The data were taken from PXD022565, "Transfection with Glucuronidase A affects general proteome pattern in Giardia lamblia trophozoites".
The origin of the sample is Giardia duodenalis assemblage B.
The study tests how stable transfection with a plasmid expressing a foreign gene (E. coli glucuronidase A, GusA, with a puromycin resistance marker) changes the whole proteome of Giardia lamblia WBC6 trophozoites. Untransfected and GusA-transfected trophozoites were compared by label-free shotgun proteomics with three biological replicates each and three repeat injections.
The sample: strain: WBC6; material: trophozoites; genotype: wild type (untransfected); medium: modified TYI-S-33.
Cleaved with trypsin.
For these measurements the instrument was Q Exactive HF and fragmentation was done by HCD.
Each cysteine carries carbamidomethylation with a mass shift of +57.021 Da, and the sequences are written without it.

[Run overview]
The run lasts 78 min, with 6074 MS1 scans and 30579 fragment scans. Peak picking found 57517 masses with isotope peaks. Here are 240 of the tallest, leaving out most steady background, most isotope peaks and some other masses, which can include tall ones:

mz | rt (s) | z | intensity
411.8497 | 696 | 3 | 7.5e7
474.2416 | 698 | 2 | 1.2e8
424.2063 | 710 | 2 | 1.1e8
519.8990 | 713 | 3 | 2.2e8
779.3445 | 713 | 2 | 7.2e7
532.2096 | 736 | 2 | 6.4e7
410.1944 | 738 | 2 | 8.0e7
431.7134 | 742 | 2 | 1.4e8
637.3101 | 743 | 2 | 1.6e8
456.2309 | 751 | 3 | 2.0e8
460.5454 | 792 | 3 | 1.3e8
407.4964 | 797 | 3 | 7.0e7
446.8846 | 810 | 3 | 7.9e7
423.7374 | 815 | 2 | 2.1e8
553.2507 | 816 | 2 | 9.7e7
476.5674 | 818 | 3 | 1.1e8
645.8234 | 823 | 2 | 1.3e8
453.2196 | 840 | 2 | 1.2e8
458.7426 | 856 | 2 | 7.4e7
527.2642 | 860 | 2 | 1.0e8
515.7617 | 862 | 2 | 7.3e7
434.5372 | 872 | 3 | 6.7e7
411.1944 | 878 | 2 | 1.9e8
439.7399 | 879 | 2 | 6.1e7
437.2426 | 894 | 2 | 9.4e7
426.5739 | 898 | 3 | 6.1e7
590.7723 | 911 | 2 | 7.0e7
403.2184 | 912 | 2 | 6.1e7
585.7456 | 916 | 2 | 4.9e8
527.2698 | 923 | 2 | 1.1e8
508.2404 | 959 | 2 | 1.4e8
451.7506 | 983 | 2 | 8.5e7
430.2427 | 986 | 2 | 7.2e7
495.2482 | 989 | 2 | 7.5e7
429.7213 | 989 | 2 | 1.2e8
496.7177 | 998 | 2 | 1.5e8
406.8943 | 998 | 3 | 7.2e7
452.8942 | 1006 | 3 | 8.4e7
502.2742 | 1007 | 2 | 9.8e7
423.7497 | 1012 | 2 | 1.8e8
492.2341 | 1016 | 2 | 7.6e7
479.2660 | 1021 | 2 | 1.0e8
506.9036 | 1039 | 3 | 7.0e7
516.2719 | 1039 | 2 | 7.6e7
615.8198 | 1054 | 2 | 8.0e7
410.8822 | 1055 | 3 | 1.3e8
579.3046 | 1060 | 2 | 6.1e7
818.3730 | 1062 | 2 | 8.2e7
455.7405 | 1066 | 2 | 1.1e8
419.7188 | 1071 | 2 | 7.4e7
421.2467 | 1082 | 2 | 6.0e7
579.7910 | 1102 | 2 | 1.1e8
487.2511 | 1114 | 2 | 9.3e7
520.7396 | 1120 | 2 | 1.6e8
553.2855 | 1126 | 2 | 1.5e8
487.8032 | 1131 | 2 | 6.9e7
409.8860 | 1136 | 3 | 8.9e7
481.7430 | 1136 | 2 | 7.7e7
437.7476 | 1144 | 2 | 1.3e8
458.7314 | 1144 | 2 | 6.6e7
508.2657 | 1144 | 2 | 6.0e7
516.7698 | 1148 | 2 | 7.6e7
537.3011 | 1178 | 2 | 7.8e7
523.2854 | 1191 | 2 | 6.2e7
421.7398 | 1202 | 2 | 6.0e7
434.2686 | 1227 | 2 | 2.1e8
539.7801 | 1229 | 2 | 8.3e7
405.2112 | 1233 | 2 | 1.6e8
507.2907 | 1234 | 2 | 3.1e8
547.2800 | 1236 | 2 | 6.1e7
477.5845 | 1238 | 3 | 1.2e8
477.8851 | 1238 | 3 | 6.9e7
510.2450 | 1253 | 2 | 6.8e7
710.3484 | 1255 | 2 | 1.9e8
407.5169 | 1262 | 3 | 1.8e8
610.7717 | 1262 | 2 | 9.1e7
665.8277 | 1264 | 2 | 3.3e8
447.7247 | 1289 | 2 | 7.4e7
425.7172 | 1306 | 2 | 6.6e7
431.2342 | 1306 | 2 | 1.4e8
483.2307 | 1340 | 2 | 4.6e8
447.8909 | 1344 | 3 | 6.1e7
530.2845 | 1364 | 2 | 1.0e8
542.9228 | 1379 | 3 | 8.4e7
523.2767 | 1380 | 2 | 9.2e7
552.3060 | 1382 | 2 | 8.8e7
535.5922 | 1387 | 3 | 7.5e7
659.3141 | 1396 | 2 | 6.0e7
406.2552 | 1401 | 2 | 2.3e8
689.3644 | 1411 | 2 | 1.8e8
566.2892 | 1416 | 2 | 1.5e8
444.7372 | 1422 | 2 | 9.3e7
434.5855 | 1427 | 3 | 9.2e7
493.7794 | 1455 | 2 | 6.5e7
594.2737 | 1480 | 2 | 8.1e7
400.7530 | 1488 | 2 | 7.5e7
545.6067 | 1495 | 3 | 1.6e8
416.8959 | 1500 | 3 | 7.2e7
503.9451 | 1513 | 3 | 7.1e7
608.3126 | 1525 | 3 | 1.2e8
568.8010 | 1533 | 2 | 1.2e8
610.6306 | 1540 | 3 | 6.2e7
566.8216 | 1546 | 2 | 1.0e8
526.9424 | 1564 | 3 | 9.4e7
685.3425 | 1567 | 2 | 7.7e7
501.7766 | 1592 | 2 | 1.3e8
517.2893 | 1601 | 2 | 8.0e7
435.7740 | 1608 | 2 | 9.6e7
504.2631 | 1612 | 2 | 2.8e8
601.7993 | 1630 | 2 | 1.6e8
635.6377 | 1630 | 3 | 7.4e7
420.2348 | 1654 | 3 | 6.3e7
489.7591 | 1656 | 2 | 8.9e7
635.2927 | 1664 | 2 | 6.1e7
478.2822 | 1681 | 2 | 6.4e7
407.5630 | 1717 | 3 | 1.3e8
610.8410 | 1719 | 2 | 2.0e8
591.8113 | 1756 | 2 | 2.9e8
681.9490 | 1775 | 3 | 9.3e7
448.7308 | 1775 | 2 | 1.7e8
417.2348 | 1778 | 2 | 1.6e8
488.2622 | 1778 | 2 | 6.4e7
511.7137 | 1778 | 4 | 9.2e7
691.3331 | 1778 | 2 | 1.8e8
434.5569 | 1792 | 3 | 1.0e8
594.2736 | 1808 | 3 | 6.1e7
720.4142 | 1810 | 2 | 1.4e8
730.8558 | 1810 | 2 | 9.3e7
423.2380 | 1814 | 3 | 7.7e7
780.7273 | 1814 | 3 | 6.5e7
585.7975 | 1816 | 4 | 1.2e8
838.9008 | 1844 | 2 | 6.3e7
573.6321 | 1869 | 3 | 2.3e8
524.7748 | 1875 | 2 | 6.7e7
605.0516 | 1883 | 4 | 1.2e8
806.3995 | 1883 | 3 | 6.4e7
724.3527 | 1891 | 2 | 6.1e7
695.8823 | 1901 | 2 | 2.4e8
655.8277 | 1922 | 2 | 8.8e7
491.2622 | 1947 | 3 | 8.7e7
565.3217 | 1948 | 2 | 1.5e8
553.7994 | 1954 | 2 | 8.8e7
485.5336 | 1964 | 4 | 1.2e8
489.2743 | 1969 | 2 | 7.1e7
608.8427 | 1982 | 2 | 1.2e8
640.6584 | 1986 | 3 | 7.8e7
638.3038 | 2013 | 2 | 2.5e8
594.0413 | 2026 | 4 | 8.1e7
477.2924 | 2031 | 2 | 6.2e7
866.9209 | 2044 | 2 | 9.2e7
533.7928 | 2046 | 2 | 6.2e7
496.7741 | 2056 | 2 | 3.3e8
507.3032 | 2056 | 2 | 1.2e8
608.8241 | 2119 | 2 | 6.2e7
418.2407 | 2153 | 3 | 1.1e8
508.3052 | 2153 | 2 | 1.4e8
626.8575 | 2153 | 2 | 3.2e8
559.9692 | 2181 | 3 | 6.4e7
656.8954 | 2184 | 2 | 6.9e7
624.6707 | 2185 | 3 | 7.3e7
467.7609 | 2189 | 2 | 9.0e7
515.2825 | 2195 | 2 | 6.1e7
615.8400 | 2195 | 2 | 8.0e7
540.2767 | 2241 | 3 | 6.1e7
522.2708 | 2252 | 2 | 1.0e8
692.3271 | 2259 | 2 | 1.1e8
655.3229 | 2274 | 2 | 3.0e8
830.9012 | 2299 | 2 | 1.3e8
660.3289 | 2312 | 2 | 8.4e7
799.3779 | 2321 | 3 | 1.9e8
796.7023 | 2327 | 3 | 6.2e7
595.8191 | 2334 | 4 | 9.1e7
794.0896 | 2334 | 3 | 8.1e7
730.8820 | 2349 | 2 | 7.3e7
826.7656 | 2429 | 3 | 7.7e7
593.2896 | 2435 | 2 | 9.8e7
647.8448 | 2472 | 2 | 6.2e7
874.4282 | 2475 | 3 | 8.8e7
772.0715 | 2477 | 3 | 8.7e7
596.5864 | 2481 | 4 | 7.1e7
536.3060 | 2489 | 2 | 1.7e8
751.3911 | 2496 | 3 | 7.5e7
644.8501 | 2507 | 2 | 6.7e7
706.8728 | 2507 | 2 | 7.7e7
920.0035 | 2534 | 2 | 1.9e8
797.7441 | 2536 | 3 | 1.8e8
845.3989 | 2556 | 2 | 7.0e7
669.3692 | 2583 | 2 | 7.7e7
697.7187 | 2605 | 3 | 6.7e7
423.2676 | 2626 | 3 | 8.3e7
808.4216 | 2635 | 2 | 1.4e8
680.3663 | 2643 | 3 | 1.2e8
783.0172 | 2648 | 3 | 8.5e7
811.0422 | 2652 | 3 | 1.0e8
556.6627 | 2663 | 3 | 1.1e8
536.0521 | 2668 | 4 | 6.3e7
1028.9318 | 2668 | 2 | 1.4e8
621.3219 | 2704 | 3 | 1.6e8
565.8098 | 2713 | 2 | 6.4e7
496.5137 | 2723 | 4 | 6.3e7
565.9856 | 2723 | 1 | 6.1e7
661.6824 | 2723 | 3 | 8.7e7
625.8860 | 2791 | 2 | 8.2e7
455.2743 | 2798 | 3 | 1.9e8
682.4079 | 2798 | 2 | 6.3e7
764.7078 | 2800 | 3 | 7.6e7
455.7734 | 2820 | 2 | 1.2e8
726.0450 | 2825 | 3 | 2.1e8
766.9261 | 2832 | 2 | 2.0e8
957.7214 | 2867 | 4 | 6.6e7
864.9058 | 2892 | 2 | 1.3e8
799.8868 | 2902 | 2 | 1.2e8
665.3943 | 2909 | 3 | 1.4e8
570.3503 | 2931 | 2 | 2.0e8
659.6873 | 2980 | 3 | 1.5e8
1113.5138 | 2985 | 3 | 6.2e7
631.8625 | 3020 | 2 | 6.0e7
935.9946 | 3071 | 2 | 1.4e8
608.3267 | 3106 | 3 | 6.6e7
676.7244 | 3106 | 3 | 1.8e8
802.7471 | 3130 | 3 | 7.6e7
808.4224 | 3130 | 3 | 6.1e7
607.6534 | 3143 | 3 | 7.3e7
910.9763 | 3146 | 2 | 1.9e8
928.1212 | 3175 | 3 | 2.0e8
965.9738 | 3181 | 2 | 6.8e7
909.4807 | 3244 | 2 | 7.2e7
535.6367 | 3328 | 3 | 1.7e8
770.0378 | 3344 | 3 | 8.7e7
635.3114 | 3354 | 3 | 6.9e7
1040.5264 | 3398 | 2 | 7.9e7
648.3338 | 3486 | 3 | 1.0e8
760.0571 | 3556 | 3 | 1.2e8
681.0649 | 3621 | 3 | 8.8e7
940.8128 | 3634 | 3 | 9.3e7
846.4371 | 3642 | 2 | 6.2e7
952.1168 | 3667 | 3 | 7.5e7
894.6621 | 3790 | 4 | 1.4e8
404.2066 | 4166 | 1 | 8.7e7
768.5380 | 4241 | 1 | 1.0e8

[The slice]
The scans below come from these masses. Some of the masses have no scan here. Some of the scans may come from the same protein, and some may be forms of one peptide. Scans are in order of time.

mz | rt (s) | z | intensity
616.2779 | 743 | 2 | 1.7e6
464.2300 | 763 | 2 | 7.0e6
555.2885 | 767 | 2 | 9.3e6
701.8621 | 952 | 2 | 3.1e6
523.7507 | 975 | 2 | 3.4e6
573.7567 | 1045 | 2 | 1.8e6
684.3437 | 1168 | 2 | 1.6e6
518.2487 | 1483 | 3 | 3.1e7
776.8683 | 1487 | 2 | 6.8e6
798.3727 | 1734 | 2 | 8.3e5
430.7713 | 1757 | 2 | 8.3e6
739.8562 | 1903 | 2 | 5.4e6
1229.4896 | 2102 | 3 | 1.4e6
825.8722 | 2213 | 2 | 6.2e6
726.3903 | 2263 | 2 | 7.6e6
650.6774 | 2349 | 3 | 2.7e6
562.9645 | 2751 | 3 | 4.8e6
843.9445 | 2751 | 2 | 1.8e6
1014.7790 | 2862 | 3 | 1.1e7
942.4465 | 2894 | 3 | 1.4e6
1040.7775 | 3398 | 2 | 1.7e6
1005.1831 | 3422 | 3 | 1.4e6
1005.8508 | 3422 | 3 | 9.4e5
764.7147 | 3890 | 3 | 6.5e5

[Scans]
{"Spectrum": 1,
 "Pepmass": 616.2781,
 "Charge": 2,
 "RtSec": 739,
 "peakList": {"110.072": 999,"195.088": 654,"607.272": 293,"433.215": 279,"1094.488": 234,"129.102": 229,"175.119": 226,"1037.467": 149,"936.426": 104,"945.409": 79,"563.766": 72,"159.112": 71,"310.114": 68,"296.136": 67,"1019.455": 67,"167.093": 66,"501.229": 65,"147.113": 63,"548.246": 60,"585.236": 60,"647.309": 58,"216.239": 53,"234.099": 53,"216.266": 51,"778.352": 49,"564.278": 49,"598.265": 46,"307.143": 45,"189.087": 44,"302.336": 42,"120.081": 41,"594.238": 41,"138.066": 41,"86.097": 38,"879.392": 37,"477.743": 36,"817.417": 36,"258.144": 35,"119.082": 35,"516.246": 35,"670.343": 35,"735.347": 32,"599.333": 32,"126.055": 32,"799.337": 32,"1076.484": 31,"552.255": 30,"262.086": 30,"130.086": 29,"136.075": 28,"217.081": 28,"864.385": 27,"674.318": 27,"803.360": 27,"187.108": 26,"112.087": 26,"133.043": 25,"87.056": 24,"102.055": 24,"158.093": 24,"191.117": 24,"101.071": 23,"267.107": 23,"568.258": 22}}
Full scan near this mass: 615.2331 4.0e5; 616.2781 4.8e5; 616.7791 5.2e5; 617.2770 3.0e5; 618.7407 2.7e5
Candidates:
#1 HGTGTMVDGNSR (secure, 99%)
Peaks accounted for: {"87.056": "immonium N", "110.072": "immonium H", "112.087": "immonium R-NH3", "158.093": "y1-NH3", "167.093": "a2", "175.119": "y1", "195.088": "b2", "296.136": "b3", "433.215": "y4", "548.246": "y5", "585.236": "b6", "607.272": "precursor-H2O++", "647.309": "y6", "778.352": "y7", "799.337": "b8", "879.392": "y8", "936.426": "y9", "1019.455": "y10-H2O", "1037.467": "y10", "1076.484": "y11-H2O", "1094.488": "y11"}

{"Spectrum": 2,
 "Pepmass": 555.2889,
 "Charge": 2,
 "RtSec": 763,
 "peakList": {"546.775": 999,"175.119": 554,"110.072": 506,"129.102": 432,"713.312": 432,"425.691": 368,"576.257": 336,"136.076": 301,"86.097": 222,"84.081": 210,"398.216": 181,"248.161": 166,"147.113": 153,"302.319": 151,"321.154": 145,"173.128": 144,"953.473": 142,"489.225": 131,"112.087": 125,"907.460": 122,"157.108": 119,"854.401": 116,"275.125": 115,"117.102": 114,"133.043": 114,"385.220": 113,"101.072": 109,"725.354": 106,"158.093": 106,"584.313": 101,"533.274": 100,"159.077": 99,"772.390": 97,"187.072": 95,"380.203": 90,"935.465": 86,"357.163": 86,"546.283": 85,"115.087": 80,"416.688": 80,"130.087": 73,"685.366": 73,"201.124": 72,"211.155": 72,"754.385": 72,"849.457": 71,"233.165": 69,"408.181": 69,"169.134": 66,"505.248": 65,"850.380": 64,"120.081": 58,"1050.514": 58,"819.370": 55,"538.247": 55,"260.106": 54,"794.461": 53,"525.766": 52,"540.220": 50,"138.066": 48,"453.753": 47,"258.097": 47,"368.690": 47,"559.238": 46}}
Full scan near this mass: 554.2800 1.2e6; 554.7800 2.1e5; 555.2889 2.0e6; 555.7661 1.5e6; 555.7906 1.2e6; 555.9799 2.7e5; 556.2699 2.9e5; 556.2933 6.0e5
Candidates:
#1 RVEAQTSYR (secure, 99%)
Peaks accounted for: {"101.072": "immonium Q", "112.087": "immonium R-NH3", "136.076": "immonium Y", "157.108": "y1-H2O", "158.093": "y1-NH3", "175.119": "y1", "321.154": "y2-NH3", "385.220": "b3", "408.181": "y3-NH3", "546.283": "precursor-H2O++", "546.775": "precursor-NH3++", "584.313": "b5", "685.366": "b6", "725.354": "y6", "754.385": "b7-H2O", "772.390": "b7", "854.401": "y7", "907.460": "a8", "935.465": "b8", "953.473": "y8"}

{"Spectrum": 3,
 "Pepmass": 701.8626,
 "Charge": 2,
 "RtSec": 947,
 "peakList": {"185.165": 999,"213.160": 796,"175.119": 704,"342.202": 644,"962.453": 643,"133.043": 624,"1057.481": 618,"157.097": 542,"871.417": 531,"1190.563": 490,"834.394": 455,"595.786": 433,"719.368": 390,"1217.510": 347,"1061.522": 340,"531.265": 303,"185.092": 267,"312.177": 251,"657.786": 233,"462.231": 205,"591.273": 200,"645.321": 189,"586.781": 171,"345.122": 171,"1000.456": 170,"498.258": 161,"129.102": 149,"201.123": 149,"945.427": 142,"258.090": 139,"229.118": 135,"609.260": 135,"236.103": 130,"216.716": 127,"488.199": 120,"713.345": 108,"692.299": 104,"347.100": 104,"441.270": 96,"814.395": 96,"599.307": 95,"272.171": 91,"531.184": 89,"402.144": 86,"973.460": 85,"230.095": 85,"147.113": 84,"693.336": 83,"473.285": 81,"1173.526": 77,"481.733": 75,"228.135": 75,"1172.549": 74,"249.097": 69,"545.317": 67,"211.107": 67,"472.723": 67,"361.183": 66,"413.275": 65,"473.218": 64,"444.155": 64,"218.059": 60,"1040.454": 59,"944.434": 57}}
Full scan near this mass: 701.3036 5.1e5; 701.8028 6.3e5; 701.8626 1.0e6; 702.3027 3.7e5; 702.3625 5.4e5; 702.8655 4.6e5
Candidates:
#1 LVEVQDKETGER (secure, 99%)
Peaks accounted for: {"175.119": "y1", "185.165": "a2", "201.123": "int(VE-CO)", "211.107": "int(VE-H2O)", "213.160": "b2", "228.135": "int(VQ)", "229.118": "int(VE)", "342.202": "b3", "361.183": "y3", "413.275": "a4", "441.270": "b4", "462.231": "y4", "472.723": "y8-H2O++", "473.218": "y8-NH3++", "481.733": "y8++", "531.265": "y9++", "586.781": "y10-H2O++", "591.273": "y5", "595.786": "y10++", "645.321": "y11++", "719.368": "y6", "834.394": "y7", "945.427": "y8-NH3", "962.453": "y8", "1061.522": "y9", "1172.549": "y10-H2O", "1190.563": "y10"}
Likely also present: SPCGEGTNTWHR [z=2] - b2 185.092, y2 312.177, b3 345.122, b4 402.144, y3 498.258, b5 531.184, y4 599.307, y5 713.345, y6 814.395, y7 871.417, y8 1000.456, y9 1057.481, y10 1217.510

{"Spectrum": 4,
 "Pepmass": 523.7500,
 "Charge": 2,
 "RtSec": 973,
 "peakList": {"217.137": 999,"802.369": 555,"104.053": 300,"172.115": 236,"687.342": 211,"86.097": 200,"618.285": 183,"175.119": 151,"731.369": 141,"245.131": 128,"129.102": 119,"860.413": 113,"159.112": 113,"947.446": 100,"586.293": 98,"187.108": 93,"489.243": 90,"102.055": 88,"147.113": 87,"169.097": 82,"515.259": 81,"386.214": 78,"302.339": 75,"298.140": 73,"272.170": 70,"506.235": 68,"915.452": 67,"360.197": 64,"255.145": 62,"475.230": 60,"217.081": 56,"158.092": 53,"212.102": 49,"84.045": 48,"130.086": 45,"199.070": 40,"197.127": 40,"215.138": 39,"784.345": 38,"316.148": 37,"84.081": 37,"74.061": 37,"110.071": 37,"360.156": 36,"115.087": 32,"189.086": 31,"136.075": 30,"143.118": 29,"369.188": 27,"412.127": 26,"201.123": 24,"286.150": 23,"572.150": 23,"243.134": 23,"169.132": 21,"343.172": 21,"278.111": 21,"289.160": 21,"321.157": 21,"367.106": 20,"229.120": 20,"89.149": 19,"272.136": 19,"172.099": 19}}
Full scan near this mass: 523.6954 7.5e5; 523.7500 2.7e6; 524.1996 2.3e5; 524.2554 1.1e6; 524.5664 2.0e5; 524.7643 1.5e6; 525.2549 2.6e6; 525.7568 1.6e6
Candidates:
#1 MIDTAENPR (secure, 99%)
Peaks accounted for: {"74.061": "immonium T", "84.045": "immonium E-H2O", "86.097": "immonium L/I", "102.055": "immonium E", "104.053": "immonium M", "158.092": "y1-NH3", "175.119": "y1", "189.086": "int(DT-CO)", "199.070": "int(DT-H2O)", "201.123": "int(ID-CO)", "212.102": "int(NP)", "217.081": "int(DT)", "217.137": "a2", "229.120": "int(ID)", "245.131": "b2", "255.145": "y2-NH3", "272.170": "y2", "360.156": "b3", "369.188": "y3-NH3", "386.214": "y3", "515.259": "y4", "586.293": "y5", "687.342": "y6", "802.369": "y7", "915.452": "y8"}

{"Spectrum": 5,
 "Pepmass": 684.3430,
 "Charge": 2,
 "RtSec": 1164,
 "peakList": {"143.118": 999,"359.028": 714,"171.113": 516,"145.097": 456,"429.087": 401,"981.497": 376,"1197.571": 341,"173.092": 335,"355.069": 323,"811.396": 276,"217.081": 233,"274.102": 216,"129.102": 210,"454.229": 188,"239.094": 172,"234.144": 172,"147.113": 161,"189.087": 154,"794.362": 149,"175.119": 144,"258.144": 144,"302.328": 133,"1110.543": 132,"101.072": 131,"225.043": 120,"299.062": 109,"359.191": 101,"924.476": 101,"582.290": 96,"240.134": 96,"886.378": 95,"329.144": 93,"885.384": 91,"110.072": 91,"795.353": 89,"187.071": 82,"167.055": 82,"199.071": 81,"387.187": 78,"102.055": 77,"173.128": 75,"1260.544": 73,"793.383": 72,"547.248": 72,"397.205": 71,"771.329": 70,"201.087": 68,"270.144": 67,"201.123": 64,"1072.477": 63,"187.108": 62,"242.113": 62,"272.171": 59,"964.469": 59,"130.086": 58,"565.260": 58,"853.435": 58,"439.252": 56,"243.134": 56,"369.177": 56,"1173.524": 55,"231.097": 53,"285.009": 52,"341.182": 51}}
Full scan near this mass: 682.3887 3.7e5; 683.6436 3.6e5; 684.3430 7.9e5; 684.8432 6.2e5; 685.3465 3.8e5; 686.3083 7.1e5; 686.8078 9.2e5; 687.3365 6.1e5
Candidates:
#1 AVSEGIQTQGYSK (secure, 99%)
Peaks accounted for: {"101.072": "immonium Q", "102.055": "immonium E", "129.102": "y1-H2O", "130.086": "y1-NH3", "143.118": "a2", "147.113": "y1", "171.113": "b2", "187.071": "int(EG)", "187.108": "int(VS)", "189.087": "int(SE-CO)", "199.071": "int(SE-H2O)", "217.081": "int(SE)", "234.144": "y2", "240.134": "b3-H2O", "258.144": "b3", "274.102": "int(SEG)", "359.191": "a4", "369.177": "b4-H2O", "387.187": "b4", "397.205": "y3", "454.229": "y4", "565.260": "y5-NH3", "582.290": "y5", "793.383": "y7-H2O", "794.362": "y7-NH3", "811.396": "y7", "924.476": "y8", "964.469": "y9-NH3", "981.497": "y9", "1110.543": "y10", "1197.571": "y11"}

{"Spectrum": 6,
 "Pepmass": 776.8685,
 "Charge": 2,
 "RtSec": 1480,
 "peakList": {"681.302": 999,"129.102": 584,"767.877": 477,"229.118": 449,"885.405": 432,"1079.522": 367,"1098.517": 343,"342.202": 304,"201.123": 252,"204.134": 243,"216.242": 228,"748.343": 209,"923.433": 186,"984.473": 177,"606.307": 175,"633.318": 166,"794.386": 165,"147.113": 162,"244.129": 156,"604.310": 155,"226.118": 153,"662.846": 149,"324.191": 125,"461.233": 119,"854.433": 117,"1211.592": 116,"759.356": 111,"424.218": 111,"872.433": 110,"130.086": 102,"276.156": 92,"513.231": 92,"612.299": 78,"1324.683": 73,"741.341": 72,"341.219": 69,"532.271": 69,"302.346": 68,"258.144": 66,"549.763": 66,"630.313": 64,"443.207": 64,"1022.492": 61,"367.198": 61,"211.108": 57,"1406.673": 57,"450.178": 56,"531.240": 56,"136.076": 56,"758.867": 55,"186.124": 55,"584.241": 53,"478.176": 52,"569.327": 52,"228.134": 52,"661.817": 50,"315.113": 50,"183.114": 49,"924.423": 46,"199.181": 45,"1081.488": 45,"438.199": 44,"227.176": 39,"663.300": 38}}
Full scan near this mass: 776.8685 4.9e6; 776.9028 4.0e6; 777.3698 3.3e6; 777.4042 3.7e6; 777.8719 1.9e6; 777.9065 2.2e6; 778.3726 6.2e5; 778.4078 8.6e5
Candidates:
#1 ETDKGVEIPCGYGK (secure, 99%)
Peaks accounted for: {"129.102": "y1-H2O", "130.086": "y1-NH3", "136.076": "immonium Y", "147.113": "y1", "186.124": "y2-H2O", "204.134": "y2", "244.129": "int(DK)", "315.113": "int(PCG)", "367.198": "y3", "424.218": "y4", "478.176": "int(PCGY)", "513.231": "b5-H2O", "531.240": "b5", "584.241": "y5", "604.310": "y11++", "612.299": "b6-H2O", "630.313": "b6", "661.817": "y12++", "681.302": "y6", "741.341": "b7-H2O", "759.356": "b7", "767.877": "precursor-H2O++", "794.386": "y7", "854.433": "b8-H2O", "872.433": "b8", "923.433": "y8", "1022.492": "y9", "1079.522": "y10", "1406.673": "y13-NH3"}
Likely also present: EVLLNVHDTAGQEK [z=2] - b2 229.118, y2 276.156, b3 342.202, y4 461.233, y5 532.271, b5 569.327, y6 633.318, y7 748.343, y8 885.405, y9 984.473, y10 1098.517, y12 1324.683

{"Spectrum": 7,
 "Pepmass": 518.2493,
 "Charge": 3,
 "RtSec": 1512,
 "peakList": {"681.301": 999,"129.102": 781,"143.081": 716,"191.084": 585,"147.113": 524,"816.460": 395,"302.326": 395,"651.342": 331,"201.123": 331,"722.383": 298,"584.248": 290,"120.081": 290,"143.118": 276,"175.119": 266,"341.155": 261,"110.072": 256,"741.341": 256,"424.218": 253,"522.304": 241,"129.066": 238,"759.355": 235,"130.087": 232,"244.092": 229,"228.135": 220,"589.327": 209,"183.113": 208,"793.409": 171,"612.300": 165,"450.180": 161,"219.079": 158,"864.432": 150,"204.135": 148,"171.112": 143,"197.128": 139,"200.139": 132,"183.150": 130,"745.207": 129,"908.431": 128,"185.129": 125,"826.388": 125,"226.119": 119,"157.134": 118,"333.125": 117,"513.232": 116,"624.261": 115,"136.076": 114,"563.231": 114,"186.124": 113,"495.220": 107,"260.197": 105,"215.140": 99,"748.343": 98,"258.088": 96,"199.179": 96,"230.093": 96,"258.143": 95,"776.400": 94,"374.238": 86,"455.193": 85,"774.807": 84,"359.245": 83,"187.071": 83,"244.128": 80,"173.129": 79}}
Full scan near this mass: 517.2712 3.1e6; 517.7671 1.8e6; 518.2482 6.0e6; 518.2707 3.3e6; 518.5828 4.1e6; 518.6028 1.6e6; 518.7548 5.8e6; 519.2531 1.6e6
The same neutral mass as scan 6, at another charge. Shared peaks include scan 6's b7, y1, y2, y4, y5 and y6.
Candidates:
#1 ETDKGVEIPCGYGK (probable, 90%)
Peaks accounted for: {"129.102": "y1-H2O", "130.087": "y1-NH3", "136.076": "immonium Y", "147.113": "y1", "186.124": "y2-H2O", "204.135": "y2", "341.155": "y6++", "424.218": "y4", "513.232": "b5-H2O", "584.248": "y5", "612.300": "b6-H2O", "681.301": "y6", "741.341": "b7-H2O", "759.355": "b7"}

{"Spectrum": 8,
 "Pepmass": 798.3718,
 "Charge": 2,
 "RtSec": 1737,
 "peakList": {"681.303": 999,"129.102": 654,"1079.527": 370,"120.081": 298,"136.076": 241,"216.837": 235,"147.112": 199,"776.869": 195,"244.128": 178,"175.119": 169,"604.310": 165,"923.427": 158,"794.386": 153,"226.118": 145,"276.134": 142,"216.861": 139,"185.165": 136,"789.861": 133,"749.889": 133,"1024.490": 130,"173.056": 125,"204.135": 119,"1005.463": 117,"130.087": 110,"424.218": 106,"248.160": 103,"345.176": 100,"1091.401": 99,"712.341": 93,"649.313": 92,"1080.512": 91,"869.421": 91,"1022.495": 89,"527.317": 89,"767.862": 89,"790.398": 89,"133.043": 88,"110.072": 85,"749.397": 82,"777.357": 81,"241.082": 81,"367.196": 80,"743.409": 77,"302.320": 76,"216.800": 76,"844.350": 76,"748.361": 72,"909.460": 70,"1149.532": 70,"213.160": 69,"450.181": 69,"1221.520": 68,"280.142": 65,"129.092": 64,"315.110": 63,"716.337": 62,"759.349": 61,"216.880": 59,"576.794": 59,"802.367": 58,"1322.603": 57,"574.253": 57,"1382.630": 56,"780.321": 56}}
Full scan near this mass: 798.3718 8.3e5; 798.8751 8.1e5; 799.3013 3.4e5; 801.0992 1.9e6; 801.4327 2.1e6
Relative to scan 7, this peptide measures about 43.00 Da heavier. The peaks in common include that scan's y1, y2, y4 and y6. Moved by the same mass: that scan's b7 to 802.367.
Candidates:
#1 (+43.01)-ETDKGVEIPCGYGK (probable, 90%)
Peaks accounted for: {"129.102": "y1-H2O", "130.087": "y1-NH3", "133.043": "immonium C(cam)", "136.076": "immonium Y", "147.112": "y1", "173.056": "b1", "204.135": "y2", "244.128": "int(DK)", "315.110": "int(PCG)", "345.176": "int(TDK)", "367.196": "y3", "424.218": "y4", "574.253": "b5", "604.310": "y11++", "681.303": "y6", "712.341": "y13++", "777.357": "y7-NH3", "789.861": "precursor-NH3++", "794.386": "y7", "802.367": "b7", "923.427": "y8", "1005.463": "y9-NH3", "1022.495": "y9", "1079.527": "y10"}

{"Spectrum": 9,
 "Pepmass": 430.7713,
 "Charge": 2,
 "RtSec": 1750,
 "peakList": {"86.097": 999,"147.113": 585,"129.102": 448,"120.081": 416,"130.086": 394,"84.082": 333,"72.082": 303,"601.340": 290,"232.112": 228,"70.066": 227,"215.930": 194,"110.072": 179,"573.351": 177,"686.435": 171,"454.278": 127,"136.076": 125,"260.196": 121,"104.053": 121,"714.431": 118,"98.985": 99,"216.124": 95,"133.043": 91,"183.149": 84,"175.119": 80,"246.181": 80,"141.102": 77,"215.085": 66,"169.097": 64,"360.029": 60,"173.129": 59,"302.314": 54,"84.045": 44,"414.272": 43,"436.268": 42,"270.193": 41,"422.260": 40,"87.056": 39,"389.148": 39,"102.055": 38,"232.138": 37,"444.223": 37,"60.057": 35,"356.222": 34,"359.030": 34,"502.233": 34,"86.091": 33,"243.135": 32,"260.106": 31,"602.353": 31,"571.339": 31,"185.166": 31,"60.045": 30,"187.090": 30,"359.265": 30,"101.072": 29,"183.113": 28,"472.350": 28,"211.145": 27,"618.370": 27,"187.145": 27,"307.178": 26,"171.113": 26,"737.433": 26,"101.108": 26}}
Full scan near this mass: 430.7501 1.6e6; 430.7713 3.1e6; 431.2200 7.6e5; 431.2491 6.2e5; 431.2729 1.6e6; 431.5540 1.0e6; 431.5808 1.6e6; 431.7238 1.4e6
Candidates:
#1 RLPSFLK (probable, 90%)
Peaks accounted for: {"60.045": "immonium S", "70.066": "immonium P", "84.082": "immonium K-NH3", "86.097": "immonium L/I", "101.108": "immonium K", "120.081": "immonium F", "129.102": "y1-H2O", "130.086": "y1-NH3", "147.113": "y1", "183.149": "int(LP-CO)", "211.145": "int(LP)", "260.196": "y2", "270.193": "b2", "422.260": "precursor-NH3++", "436.268": "b4-H2O", "454.278": "b4", "573.351": "a5", "601.340": "b5", "686.435": "a6", "714.431": "b6"}

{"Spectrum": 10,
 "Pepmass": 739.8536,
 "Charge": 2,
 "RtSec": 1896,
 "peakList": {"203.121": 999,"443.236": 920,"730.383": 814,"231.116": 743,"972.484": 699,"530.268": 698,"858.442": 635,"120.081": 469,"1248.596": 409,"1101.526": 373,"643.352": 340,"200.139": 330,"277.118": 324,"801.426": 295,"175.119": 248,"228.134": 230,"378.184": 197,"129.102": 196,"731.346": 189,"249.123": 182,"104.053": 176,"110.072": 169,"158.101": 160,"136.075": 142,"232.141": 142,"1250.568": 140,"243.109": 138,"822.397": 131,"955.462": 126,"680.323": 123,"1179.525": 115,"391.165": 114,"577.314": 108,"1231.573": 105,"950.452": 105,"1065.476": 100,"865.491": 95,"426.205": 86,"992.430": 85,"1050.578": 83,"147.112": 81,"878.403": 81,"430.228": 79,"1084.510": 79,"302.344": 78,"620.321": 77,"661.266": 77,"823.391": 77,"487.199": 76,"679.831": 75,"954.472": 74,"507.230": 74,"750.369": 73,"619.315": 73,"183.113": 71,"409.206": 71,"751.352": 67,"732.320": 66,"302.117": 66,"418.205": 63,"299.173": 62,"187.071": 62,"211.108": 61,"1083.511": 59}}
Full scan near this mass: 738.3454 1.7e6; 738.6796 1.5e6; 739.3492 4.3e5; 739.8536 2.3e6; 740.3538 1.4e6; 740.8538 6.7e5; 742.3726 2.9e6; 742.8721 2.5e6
Candidates:
#1 MVFENGASLSPGGGR (secure, 99%)
Peaks accounted for: {"104.053": "immonium M", "120.081": "immonium F", "175.119": "y1", "203.121": "a2", "231.116": "b2", "232.141": "y2", "243.109": "int(NGA)", "249.123": "int(FE-CO)", "277.118": "int(FE)", "378.184": "b3", "426.205": "y5-NH3", "443.236": "y5", "507.230": "b4", "530.268": "y6", "643.352": "y7", "661.266": "b6-NH3", "730.383": "y8", "731.346": "precursor-NH3++", "801.426": "y9", "858.442": "y10", "954.472": "y11-H2O", "955.462": "y11-NH3", "972.484": "y11", "1083.511": "y12-H2O", "1084.510": "y12-NH3", "1101.526": "y12", "1231.573": "y13-NH3", "1248.596": "y13"}

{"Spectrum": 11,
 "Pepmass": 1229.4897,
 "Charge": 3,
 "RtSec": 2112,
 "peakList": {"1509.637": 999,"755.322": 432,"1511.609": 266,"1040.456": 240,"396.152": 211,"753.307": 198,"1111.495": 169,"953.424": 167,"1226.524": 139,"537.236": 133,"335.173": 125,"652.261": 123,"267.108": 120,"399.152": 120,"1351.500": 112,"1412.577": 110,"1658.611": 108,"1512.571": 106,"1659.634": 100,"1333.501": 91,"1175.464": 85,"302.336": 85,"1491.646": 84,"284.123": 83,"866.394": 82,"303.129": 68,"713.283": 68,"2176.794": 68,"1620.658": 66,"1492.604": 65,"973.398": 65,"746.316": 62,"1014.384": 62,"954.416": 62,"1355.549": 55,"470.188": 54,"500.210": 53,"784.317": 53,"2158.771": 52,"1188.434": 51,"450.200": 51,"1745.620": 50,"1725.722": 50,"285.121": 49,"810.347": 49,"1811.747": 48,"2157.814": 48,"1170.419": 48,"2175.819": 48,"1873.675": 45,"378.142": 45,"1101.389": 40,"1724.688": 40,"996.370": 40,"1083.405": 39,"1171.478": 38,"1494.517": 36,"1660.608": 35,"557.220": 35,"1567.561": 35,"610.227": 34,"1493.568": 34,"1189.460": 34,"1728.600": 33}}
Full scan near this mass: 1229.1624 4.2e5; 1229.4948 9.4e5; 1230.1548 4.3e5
Candidates:
#1 EHEPGYADDSSYCFSQSSQPGEDASSLTDSDGMK at M+2 (secure, 99%)
Peaks accounted for: {"267.108": "b2", "284.123": "int(EPG)", "285.121": "int(SQS-H2O)", "303.129": "int(SQS)", "335.173": "y3", "378.142": "b3-H2O", "396.152": "b3", "399.152": "int(PGED)", "450.200": "y4", "470.188": "int(PGEDA)", "537.236": "y5", "557.220": "int(PGEDAS)", "652.261": "y6", "713.283": "b6", "746.316": "y15-H2O++", "753.307": "y7", "755.322": "y15++", "784.317": "b7", "810.347": "y16-H2O++", "866.394": "y8", "953.424": "y9", "996.370": "b9-H2O", "1014.384": "b9", "1040.456": "y10", "1083.405": "b10-H2O", "1111.495": "y11", "1170.419": "b11-H2O", "1188.434": "b11", "1226.524": "y12", "1333.501": "b12-H2O", "1351.500": "b12", "1355.549": "y13", "1412.577": "y14", "1491.646": "y15-H2O", "1492.604": "y15-NH3", "1509.637": "y15", "1620.658": "y16-NH3", "1658.611": "b14", "1745.620": "b15", "1811.747": "y18", "1873.675": "b16", "2157.814": "b19-H2O", "2158.771": "b19-NH3", "2175.819": "b19"}

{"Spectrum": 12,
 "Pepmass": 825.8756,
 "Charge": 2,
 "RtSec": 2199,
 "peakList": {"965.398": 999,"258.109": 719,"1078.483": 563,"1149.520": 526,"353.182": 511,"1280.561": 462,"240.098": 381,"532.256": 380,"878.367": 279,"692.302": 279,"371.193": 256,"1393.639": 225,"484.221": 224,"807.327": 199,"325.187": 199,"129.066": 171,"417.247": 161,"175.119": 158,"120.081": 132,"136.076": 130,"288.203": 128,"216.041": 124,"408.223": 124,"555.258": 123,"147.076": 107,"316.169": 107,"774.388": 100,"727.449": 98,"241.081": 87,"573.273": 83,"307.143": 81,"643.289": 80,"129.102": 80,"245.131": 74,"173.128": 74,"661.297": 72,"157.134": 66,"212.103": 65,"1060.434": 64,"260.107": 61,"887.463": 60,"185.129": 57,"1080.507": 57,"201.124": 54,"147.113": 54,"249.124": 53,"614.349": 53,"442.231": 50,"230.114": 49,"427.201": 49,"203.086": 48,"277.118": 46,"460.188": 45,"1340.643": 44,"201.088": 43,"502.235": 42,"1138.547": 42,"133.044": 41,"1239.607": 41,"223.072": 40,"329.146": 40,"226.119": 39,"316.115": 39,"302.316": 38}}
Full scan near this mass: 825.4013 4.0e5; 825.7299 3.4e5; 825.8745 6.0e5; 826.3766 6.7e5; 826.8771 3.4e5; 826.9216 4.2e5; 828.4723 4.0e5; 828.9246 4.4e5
Candidates:
#1 EQIMALSADCDELR (secure, 99%)
Peaks accounted for: {"133.044": "immonium C(cam)", "157.134": "int(AL-CO)", "173.128": "int(LS-CO)", "175.119": "y1", "185.129": "int(AL)", "201.124": "int(LS)", "203.086": "int(MA)", "230.114": "a2", "240.098": "b2-H2O", "241.081": "b2-NH3", "245.131": "int(IM)", "258.109": "b2", "288.203": "y2", "316.169": "int(IMA)", "353.182": "b3-H2O", "371.193": "b3", "417.247": "y3", "484.221": "b4-H2O", "502.235": "b4", "555.258": "b5-H2O", "573.273": "b5", "692.302": "y5", "807.327": "y6", "878.367": "y7", "965.398": "y8", "1078.483": "y9", "1149.520": "y10", "1280.561": "y11", "1393.639": "y12"}

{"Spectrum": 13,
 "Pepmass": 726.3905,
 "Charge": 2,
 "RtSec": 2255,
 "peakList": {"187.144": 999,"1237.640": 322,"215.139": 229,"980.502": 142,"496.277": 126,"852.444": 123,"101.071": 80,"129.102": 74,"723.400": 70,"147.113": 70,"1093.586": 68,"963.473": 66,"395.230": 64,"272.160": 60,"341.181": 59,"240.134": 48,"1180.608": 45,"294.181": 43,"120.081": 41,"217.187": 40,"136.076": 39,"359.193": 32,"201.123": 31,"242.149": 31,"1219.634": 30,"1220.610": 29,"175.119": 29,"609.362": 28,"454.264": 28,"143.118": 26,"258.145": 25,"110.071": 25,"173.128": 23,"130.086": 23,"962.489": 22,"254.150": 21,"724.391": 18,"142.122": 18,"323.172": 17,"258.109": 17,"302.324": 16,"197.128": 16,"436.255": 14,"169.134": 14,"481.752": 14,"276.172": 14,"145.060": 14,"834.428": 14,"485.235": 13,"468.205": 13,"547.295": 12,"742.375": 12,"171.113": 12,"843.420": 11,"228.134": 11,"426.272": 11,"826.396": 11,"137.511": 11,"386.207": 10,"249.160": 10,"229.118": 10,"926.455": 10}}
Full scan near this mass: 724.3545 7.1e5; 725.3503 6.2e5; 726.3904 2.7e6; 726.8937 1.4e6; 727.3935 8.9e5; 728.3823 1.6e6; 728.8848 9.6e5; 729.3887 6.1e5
Candidates:
#1 TIGSLQENITTFK (secure, 99%)
Peaks accounted for: {"101.071": "immonium Q", "120.081": "immonium F", "129.102": "y1-H2O", "130.086": "y1-NH3", "143.118": "int(IG-CO)", "145.060": "int(GS)", "147.113": "y1", "171.113": "int(IG)", "173.128": "int(SL-CO)", "187.144": "a2", "197.128": "b2-H2O", "201.123": "int(SL)", "215.139": "b2", "228.134": "int(NI)", "240.134": "int(IGS-H2O)", "242.149": "int(LQ)", "254.150": "b3-H2O", "258.109": "int(QE)", "258.145": "int(IGS)", "272.160": "b3", "276.172": "y2-H2O", "294.181": "y2", "341.181": "b4-H2O", "359.193": "b4", "395.230": "y3", "454.264": "b5-H2O", "481.752": "y8-H2O++", "485.235": "int(LQEN)", "496.277": "y4", "547.295": "y9++", "609.362": "y5", "723.400": "y6", "826.396": "b8-NH3", "834.428": "y7-H2O", "843.420": "b8", "852.444": "y7", "962.489": "y8-H2O", "963.473": "y8-NH3", "980.502": "y8", "1093.586": "y9", "1180.608": "y10", "1219.634": "y11-H2O", "1220.610": "y11-NH3", "1237.640": "y11"}

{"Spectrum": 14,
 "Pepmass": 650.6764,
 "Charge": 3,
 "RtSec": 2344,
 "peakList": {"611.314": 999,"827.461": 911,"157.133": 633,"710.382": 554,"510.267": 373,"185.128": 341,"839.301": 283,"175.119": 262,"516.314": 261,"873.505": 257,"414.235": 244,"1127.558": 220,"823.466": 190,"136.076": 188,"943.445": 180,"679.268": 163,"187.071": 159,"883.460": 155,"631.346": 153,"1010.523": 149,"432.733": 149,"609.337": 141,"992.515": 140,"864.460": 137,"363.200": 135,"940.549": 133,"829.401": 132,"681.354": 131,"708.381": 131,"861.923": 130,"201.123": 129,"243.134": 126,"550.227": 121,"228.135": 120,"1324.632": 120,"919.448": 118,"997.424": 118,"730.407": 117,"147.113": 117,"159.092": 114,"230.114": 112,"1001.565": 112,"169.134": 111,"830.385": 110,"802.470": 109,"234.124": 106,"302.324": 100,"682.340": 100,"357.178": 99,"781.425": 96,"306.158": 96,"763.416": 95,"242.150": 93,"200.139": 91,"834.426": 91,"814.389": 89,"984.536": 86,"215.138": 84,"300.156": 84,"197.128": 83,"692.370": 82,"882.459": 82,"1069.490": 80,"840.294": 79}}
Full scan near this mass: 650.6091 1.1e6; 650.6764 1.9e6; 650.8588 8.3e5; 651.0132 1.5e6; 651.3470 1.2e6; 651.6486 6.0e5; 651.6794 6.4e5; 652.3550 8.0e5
Candidates:
#1 AILEAKNEEELVTFTSR (secure, 99%)
Peaks accounted for: {"157.133": "a2", "175.119": "y1", "185.128": "b2", "306.158": "y5++", "363.200": "y3", "510.267": "y4", "611.314": "y5", "692.370": "y6-H2O", "710.382": "y6", "823.466": "y7", "883.460": "y15++", "1127.558": "b10", "1324.632": "y11"}
Likely also present: DALQATEQIIAK [z=2] - y1 147.113, b2 187.071, b3 300.156, y7 802.470, y8 873.505, y9 1001.565

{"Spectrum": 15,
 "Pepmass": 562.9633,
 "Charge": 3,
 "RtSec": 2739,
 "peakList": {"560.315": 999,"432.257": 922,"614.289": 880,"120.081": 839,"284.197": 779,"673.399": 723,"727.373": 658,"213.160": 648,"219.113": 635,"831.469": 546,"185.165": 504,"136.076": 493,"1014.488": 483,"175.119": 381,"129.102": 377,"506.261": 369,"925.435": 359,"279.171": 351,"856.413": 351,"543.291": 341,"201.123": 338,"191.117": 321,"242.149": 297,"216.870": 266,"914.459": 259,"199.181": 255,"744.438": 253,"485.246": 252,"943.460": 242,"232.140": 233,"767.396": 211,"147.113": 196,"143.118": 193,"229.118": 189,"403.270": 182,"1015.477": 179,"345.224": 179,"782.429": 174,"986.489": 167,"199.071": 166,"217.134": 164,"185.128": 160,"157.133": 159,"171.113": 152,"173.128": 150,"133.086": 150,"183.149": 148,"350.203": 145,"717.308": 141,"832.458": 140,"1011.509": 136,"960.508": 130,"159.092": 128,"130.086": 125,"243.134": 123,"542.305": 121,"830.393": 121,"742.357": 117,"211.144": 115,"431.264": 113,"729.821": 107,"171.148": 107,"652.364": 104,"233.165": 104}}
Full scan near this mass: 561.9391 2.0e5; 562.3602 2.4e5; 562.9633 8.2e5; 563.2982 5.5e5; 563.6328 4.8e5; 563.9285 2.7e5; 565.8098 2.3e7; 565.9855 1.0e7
Candidates:
#1 NRVDELESALQSLGR (secure, 99%)
Peaks accounted for: {"143.118": "int(LG-CO)", "157.133": "int(AL-CO)", "171.113": "int(LG)", "173.128": "int(SL-CO)", "175.119": "y1", "185.128": "int(AL)", "201.123": "int(SL)", "232.140": "y2", "242.149": "int(LQ)", "243.134": "int(EL)", "345.224": "y3", "432.257": "y4", "485.246": "b4", "542.305": "y5-H2O", "543.291": "y5-NH3", "560.315": "y5", "614.289": "b5", "673.399": "y6", "727.373": "b6", "744.438": "y7", "831.469": "y8", "856.413": "b7", "925.435": "b8-H2O", "960.508": "y9", "986.489": "a9", "1014.488": "b9"}

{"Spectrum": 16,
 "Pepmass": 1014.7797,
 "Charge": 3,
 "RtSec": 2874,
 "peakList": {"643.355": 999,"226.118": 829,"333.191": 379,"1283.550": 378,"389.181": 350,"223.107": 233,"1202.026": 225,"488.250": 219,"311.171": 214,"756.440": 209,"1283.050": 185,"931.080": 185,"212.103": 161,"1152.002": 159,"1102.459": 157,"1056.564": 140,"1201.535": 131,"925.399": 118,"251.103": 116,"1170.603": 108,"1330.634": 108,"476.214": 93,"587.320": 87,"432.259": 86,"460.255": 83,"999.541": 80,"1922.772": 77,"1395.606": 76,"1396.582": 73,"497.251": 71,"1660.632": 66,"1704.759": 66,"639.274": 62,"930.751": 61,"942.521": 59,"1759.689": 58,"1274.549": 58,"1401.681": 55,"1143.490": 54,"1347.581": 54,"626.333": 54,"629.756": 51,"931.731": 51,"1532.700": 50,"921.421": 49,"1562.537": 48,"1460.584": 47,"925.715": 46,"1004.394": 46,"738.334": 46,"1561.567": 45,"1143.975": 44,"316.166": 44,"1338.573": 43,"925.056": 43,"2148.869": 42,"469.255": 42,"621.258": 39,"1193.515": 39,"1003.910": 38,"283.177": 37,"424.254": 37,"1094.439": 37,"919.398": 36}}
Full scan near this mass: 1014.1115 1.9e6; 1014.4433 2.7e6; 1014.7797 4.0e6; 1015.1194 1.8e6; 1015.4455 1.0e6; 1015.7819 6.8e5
Candidates:
#1 YSPQYVVSCDHGDMACNGGWLPNVWK at M+2 (secure, 99%)
Peaks accounted for: {"212.103": "int(PN)", "223.107": "a2", "226.118": "int(PQ)", "251.103": "b2", "311.171": "int(PNV)", "316.166": "y2-NH3", "333.191": "y2", "389.181": "int(PQY)", "424.254": "int(LPNV)", "432.259": "y3", "476.214": "b4", "488.250": "int(PQYV)", "497.251": "int(PNVW)", "587.320": "int(PQYVV)", "621.258": "b5-H2O", "626.333": "y5-NH3", "639.274": "b5", "643.355": "y5", "738.334": "b6", "756.440": "y6", "921.421": "y16++", "942.521": "y7", "999.541": "y8", "1056.564": "y9", "1102.459": "y19++", "1143.490": "y20-NH3++", "1152.002": "y20++", "1170.603": "y10", "1201.535": "y21++", "1274.549": "y22-NH3++", "1283.050": "y22++", "1283.550": "y22++ iso1", "1330.634": "y11", "1338.573": "y23-NH3++", "1395.606": "y24++", "1401.681": "y12", "1532.700": "y13", "1704.759": "y15"}

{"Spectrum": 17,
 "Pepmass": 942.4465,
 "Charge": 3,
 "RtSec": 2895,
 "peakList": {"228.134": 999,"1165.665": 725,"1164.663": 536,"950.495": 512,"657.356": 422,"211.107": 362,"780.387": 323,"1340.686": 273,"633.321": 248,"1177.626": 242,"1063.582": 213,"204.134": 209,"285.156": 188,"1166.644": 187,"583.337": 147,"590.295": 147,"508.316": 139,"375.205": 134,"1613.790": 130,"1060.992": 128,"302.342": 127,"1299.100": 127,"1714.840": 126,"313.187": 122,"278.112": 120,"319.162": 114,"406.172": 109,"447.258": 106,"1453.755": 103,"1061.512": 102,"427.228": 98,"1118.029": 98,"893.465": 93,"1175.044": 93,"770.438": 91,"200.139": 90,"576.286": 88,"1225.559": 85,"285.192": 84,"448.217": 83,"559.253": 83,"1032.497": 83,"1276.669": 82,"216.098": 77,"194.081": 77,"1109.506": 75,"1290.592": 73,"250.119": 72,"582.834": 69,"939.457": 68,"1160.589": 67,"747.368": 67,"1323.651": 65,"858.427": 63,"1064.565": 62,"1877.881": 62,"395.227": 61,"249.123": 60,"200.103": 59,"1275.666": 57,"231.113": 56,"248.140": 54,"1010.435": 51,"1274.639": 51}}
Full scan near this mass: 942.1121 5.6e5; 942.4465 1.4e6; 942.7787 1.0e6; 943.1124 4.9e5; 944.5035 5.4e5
Candidates:
#1 VQFTNNGGEYTCIYNLGLFGEKDGK at M+1 (secure, 99%)
Peaks accounted for: {"200.139": "a2", "204.134": "y2", "211.107": "b2-NH3", "216.098": "int(TN)", "228.134": "b2", "231.113": "int(FT-H2O)", "249.123": "int(FT)", "250.119": "int(YN-CO)", "278.112": "int(YN)", "285.156": "int(NLG)", "319.162": "y3", "375.205": "b3", "447.258": "y4", "448.217": "int(YNLG)", "590.295": "b5", "633.321": "y6", "780.387": "y7", "893.465": "y8", "939.457": "y16++", "950.495": "y9", "1032.497": "y18++", "1060.992": "y19++", "1063.582": "y10", "1109.506": "y20-NH3++", "1118.029": "y20++", "1160.589": "y11-NH3", "1175.044": "y21++", "1177.626": "y11", "1225.559": "y22++", "1290.592": "y23-NH3++", "1299.100": "y23++", "1323.651": "y12-NH3", "1340.686": "y12", "1453.755": "y13", "1613.790": "y14", "1714.840": "y15", "1877.881": "y16"}

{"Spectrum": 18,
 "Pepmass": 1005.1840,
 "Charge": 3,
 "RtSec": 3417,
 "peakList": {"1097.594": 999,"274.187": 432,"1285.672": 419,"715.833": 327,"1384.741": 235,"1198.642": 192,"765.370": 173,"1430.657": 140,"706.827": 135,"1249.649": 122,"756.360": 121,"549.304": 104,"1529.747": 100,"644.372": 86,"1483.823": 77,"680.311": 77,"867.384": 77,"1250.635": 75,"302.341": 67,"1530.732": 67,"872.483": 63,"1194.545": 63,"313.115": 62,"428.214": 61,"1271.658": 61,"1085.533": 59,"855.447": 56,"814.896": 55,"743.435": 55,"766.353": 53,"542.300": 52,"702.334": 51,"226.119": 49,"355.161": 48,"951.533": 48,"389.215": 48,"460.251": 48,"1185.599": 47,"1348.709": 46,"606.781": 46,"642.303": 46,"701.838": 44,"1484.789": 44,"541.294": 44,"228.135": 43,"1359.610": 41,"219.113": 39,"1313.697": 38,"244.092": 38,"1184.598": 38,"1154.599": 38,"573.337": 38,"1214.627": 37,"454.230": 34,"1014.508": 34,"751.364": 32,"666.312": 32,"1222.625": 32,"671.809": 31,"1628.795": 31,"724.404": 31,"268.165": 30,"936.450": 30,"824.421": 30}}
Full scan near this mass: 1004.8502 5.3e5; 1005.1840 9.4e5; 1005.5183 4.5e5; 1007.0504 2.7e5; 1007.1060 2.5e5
Candidates:
#1 ETDPSVHTPTFFAVVVSTPQEVALADVR at M+1 (secure, 99%)
Peaks accounted for: {"219.113": "int(FA)", "226.119": "int(PQ)", "274.187": "y2", "355.161": "int(PQE)", "389.215": "y3", "428.214": "int(QEVA)", "454.230": "int(PQEV)", "460.251": "y4", "549.304": "y10++", "573.337": "y5", "606.781": "b11++", "644.372": "y6", "680.311": "b12++", "706.827": "b13-H2O++", "715.833": "b13++", "743.435": "y7", "756.360": "b14-H2O++", "765.370": "b14++", "814.896": "b15++", "867.384": "b8", "872.483": "y8", "1097.594": "y10", "1194.545": "b11-H2O", "1198.642": "y11", "1285.672": "y12", "1359.610": "b12", "1384.741": "y13", "1430.657": "b13", "1483.823": "y14", "1628.795": "b15"}

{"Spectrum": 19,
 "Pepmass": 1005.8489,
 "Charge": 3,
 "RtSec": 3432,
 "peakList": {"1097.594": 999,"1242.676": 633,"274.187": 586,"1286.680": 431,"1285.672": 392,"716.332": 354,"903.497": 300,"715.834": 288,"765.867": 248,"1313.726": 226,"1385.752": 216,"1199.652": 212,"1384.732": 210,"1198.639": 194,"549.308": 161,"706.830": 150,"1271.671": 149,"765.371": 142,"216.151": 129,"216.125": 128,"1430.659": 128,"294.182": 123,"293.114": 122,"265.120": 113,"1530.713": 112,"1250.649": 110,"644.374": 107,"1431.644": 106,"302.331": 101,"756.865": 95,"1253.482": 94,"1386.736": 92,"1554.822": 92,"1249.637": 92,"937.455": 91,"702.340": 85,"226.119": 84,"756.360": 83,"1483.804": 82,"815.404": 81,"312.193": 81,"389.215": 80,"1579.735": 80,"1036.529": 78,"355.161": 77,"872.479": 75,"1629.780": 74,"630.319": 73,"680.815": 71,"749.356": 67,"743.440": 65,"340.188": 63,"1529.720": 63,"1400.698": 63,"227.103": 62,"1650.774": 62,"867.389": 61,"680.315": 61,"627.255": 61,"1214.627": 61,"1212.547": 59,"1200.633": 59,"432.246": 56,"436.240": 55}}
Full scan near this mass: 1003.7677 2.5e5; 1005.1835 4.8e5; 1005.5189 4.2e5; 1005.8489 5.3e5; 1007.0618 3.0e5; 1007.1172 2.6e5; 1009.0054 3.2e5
Candidates:
#1 ETDPSVHTPTFFAVVVSTPQEVALADVR at M+3 (secure, 99%)
Peaks accounted for: {"226.119": "int(PQ)", "274.187": "y2", "355.161": "int(PQE)", "389.215": "y3", "549.308": "y10++", "644.374": "y6", "680.315": "b12++", "680.815": "b12++ iso1", "706.830": "b13-H2O++", "715.834": "b13++", "716.332": "b13++ iso1", "743.440": "y7", "756.360": "b14-H2O++", "756.865": "b14-H2O++ iso1", "765.371": "b14++", "765.867": "b14++ iso1", "867.389": "b8", "872.479": "y8", "1097.594": "y10", "1198.639": "y11", "1199.652": "y11 iso1", "1212.547": "b11", "1285.672": "y12", "1286.680": "y12 iso1", "1384.732": "y13", "1430.659": "b13", "1483.804": "y14", "1529.720": "b14", "1530.713": "b14 iso1"}

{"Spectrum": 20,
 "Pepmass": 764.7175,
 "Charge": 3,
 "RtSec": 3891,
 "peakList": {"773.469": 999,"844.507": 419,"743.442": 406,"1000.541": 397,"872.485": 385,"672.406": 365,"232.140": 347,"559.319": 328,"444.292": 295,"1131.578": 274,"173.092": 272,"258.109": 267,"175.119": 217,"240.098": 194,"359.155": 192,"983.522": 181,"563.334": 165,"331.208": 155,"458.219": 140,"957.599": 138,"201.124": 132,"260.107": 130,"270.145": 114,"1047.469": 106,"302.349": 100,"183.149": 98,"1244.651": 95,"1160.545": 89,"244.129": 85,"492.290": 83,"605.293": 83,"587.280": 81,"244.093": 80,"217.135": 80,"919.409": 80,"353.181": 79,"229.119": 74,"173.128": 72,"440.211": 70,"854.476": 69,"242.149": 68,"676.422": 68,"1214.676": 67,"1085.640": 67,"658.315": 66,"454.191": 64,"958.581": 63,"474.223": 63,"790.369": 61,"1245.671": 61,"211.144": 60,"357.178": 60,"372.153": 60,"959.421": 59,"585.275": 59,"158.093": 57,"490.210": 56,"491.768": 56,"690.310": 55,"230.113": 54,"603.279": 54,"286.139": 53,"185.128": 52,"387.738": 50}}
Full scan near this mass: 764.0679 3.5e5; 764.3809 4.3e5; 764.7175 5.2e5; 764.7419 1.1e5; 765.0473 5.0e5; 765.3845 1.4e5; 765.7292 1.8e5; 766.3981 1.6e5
Candidates:
#1 TAADVFANEQLMQEALDLVGR at M+1 (secure, 99%)
Peaks accounted for: {"158.093": "y1-NH3", "173.092": "b2", "175.119": "y1", "185.128": "int(AL)", "201.124": "int(LD-CO)", "229.119": "int(LD)", "230.113": "int(EQ-CO)", "232.140": "y2", "240.098": "int(EQ-H2O)", "242.149": "int(QL)", "244.093": "int(NE)", "244.129": "b3", "258.109": "int(EQ)", "260.107": "int(MQ)", "286.139": "int(ADV)", "331.208": "y3", "357.178": "int(AADV)", "359.155": "b4", "372.153": "int(NEQ)", "440.211": "b5-H2O", "444.292": "y4", "458.219": "b5", "491.768": "y9-H2O++", "559.319": "y5", "587.280": "b6-H2O", "605.293": "b6", "658.315": "b7-H2O", "672.406": "y6", "743.442": "y7", "790.369": "b8", "854.476": "y8-H2O", "872.485": "y8", "919.409": "b9", "983.522": "y9-NH3", "1000.541": "y9", "1047.469": "b10", "1131.578": "y10", "1160.545": "b11", "1244.651": "y11"}

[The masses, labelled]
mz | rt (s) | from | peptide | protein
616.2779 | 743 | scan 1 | HGTGTMVDGNSR | -
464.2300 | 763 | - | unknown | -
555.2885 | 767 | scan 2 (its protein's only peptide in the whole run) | RVEAQTSYR | Putative Seryl-tRNA synthetase/ Spindle pole protein (A0A132NRU6) (rests on one peptide)
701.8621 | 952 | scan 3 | LVEVQDKETGER | -
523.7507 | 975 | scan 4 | MIDTAENPR | -
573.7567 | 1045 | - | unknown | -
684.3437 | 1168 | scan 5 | AVSEGIQTQGYSK | -
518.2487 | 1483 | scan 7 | ETDKGVEIPCGYGK | -
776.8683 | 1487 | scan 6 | ETDKGVEIPCGYGK | -
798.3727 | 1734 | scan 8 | (+43.01)-ETDKGVEIPCGYGK | -
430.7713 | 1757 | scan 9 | RLPSFLK | -
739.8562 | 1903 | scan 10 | MVFENGASLSPGGGR | -
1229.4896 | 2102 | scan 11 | EHEPGYADDSSYCFSQSSQPGEDASSLTDSDGMK at M+2 | -
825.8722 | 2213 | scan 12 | EQIMALSADCDELR | -
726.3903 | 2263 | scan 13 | TIGSLQENITTFK | -
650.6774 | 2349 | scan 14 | AILEAKNEEELVTFTSR | -
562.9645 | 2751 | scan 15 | NRVDELESALQSLGR | -
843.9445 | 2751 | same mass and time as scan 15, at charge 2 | NRVDELESALQSLGR | -
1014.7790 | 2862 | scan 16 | YSPQYVVSCDHGDMACNGGWLPNVWK at M+2 | -
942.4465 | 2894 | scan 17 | VQFTNNGGEYTCIYNLGLFGEKDGK at M+1 | -
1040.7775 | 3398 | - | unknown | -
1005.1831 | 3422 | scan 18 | ETDPSVHTPTFFAVVVSTPQEVALADVR at M+1 | -
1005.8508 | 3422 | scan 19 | ETDPSVHTPTFFAVVVSTPQEVALADVR at M+3 | -
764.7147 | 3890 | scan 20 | TAADVFANEQLMQEALDLVGR at M+1 | -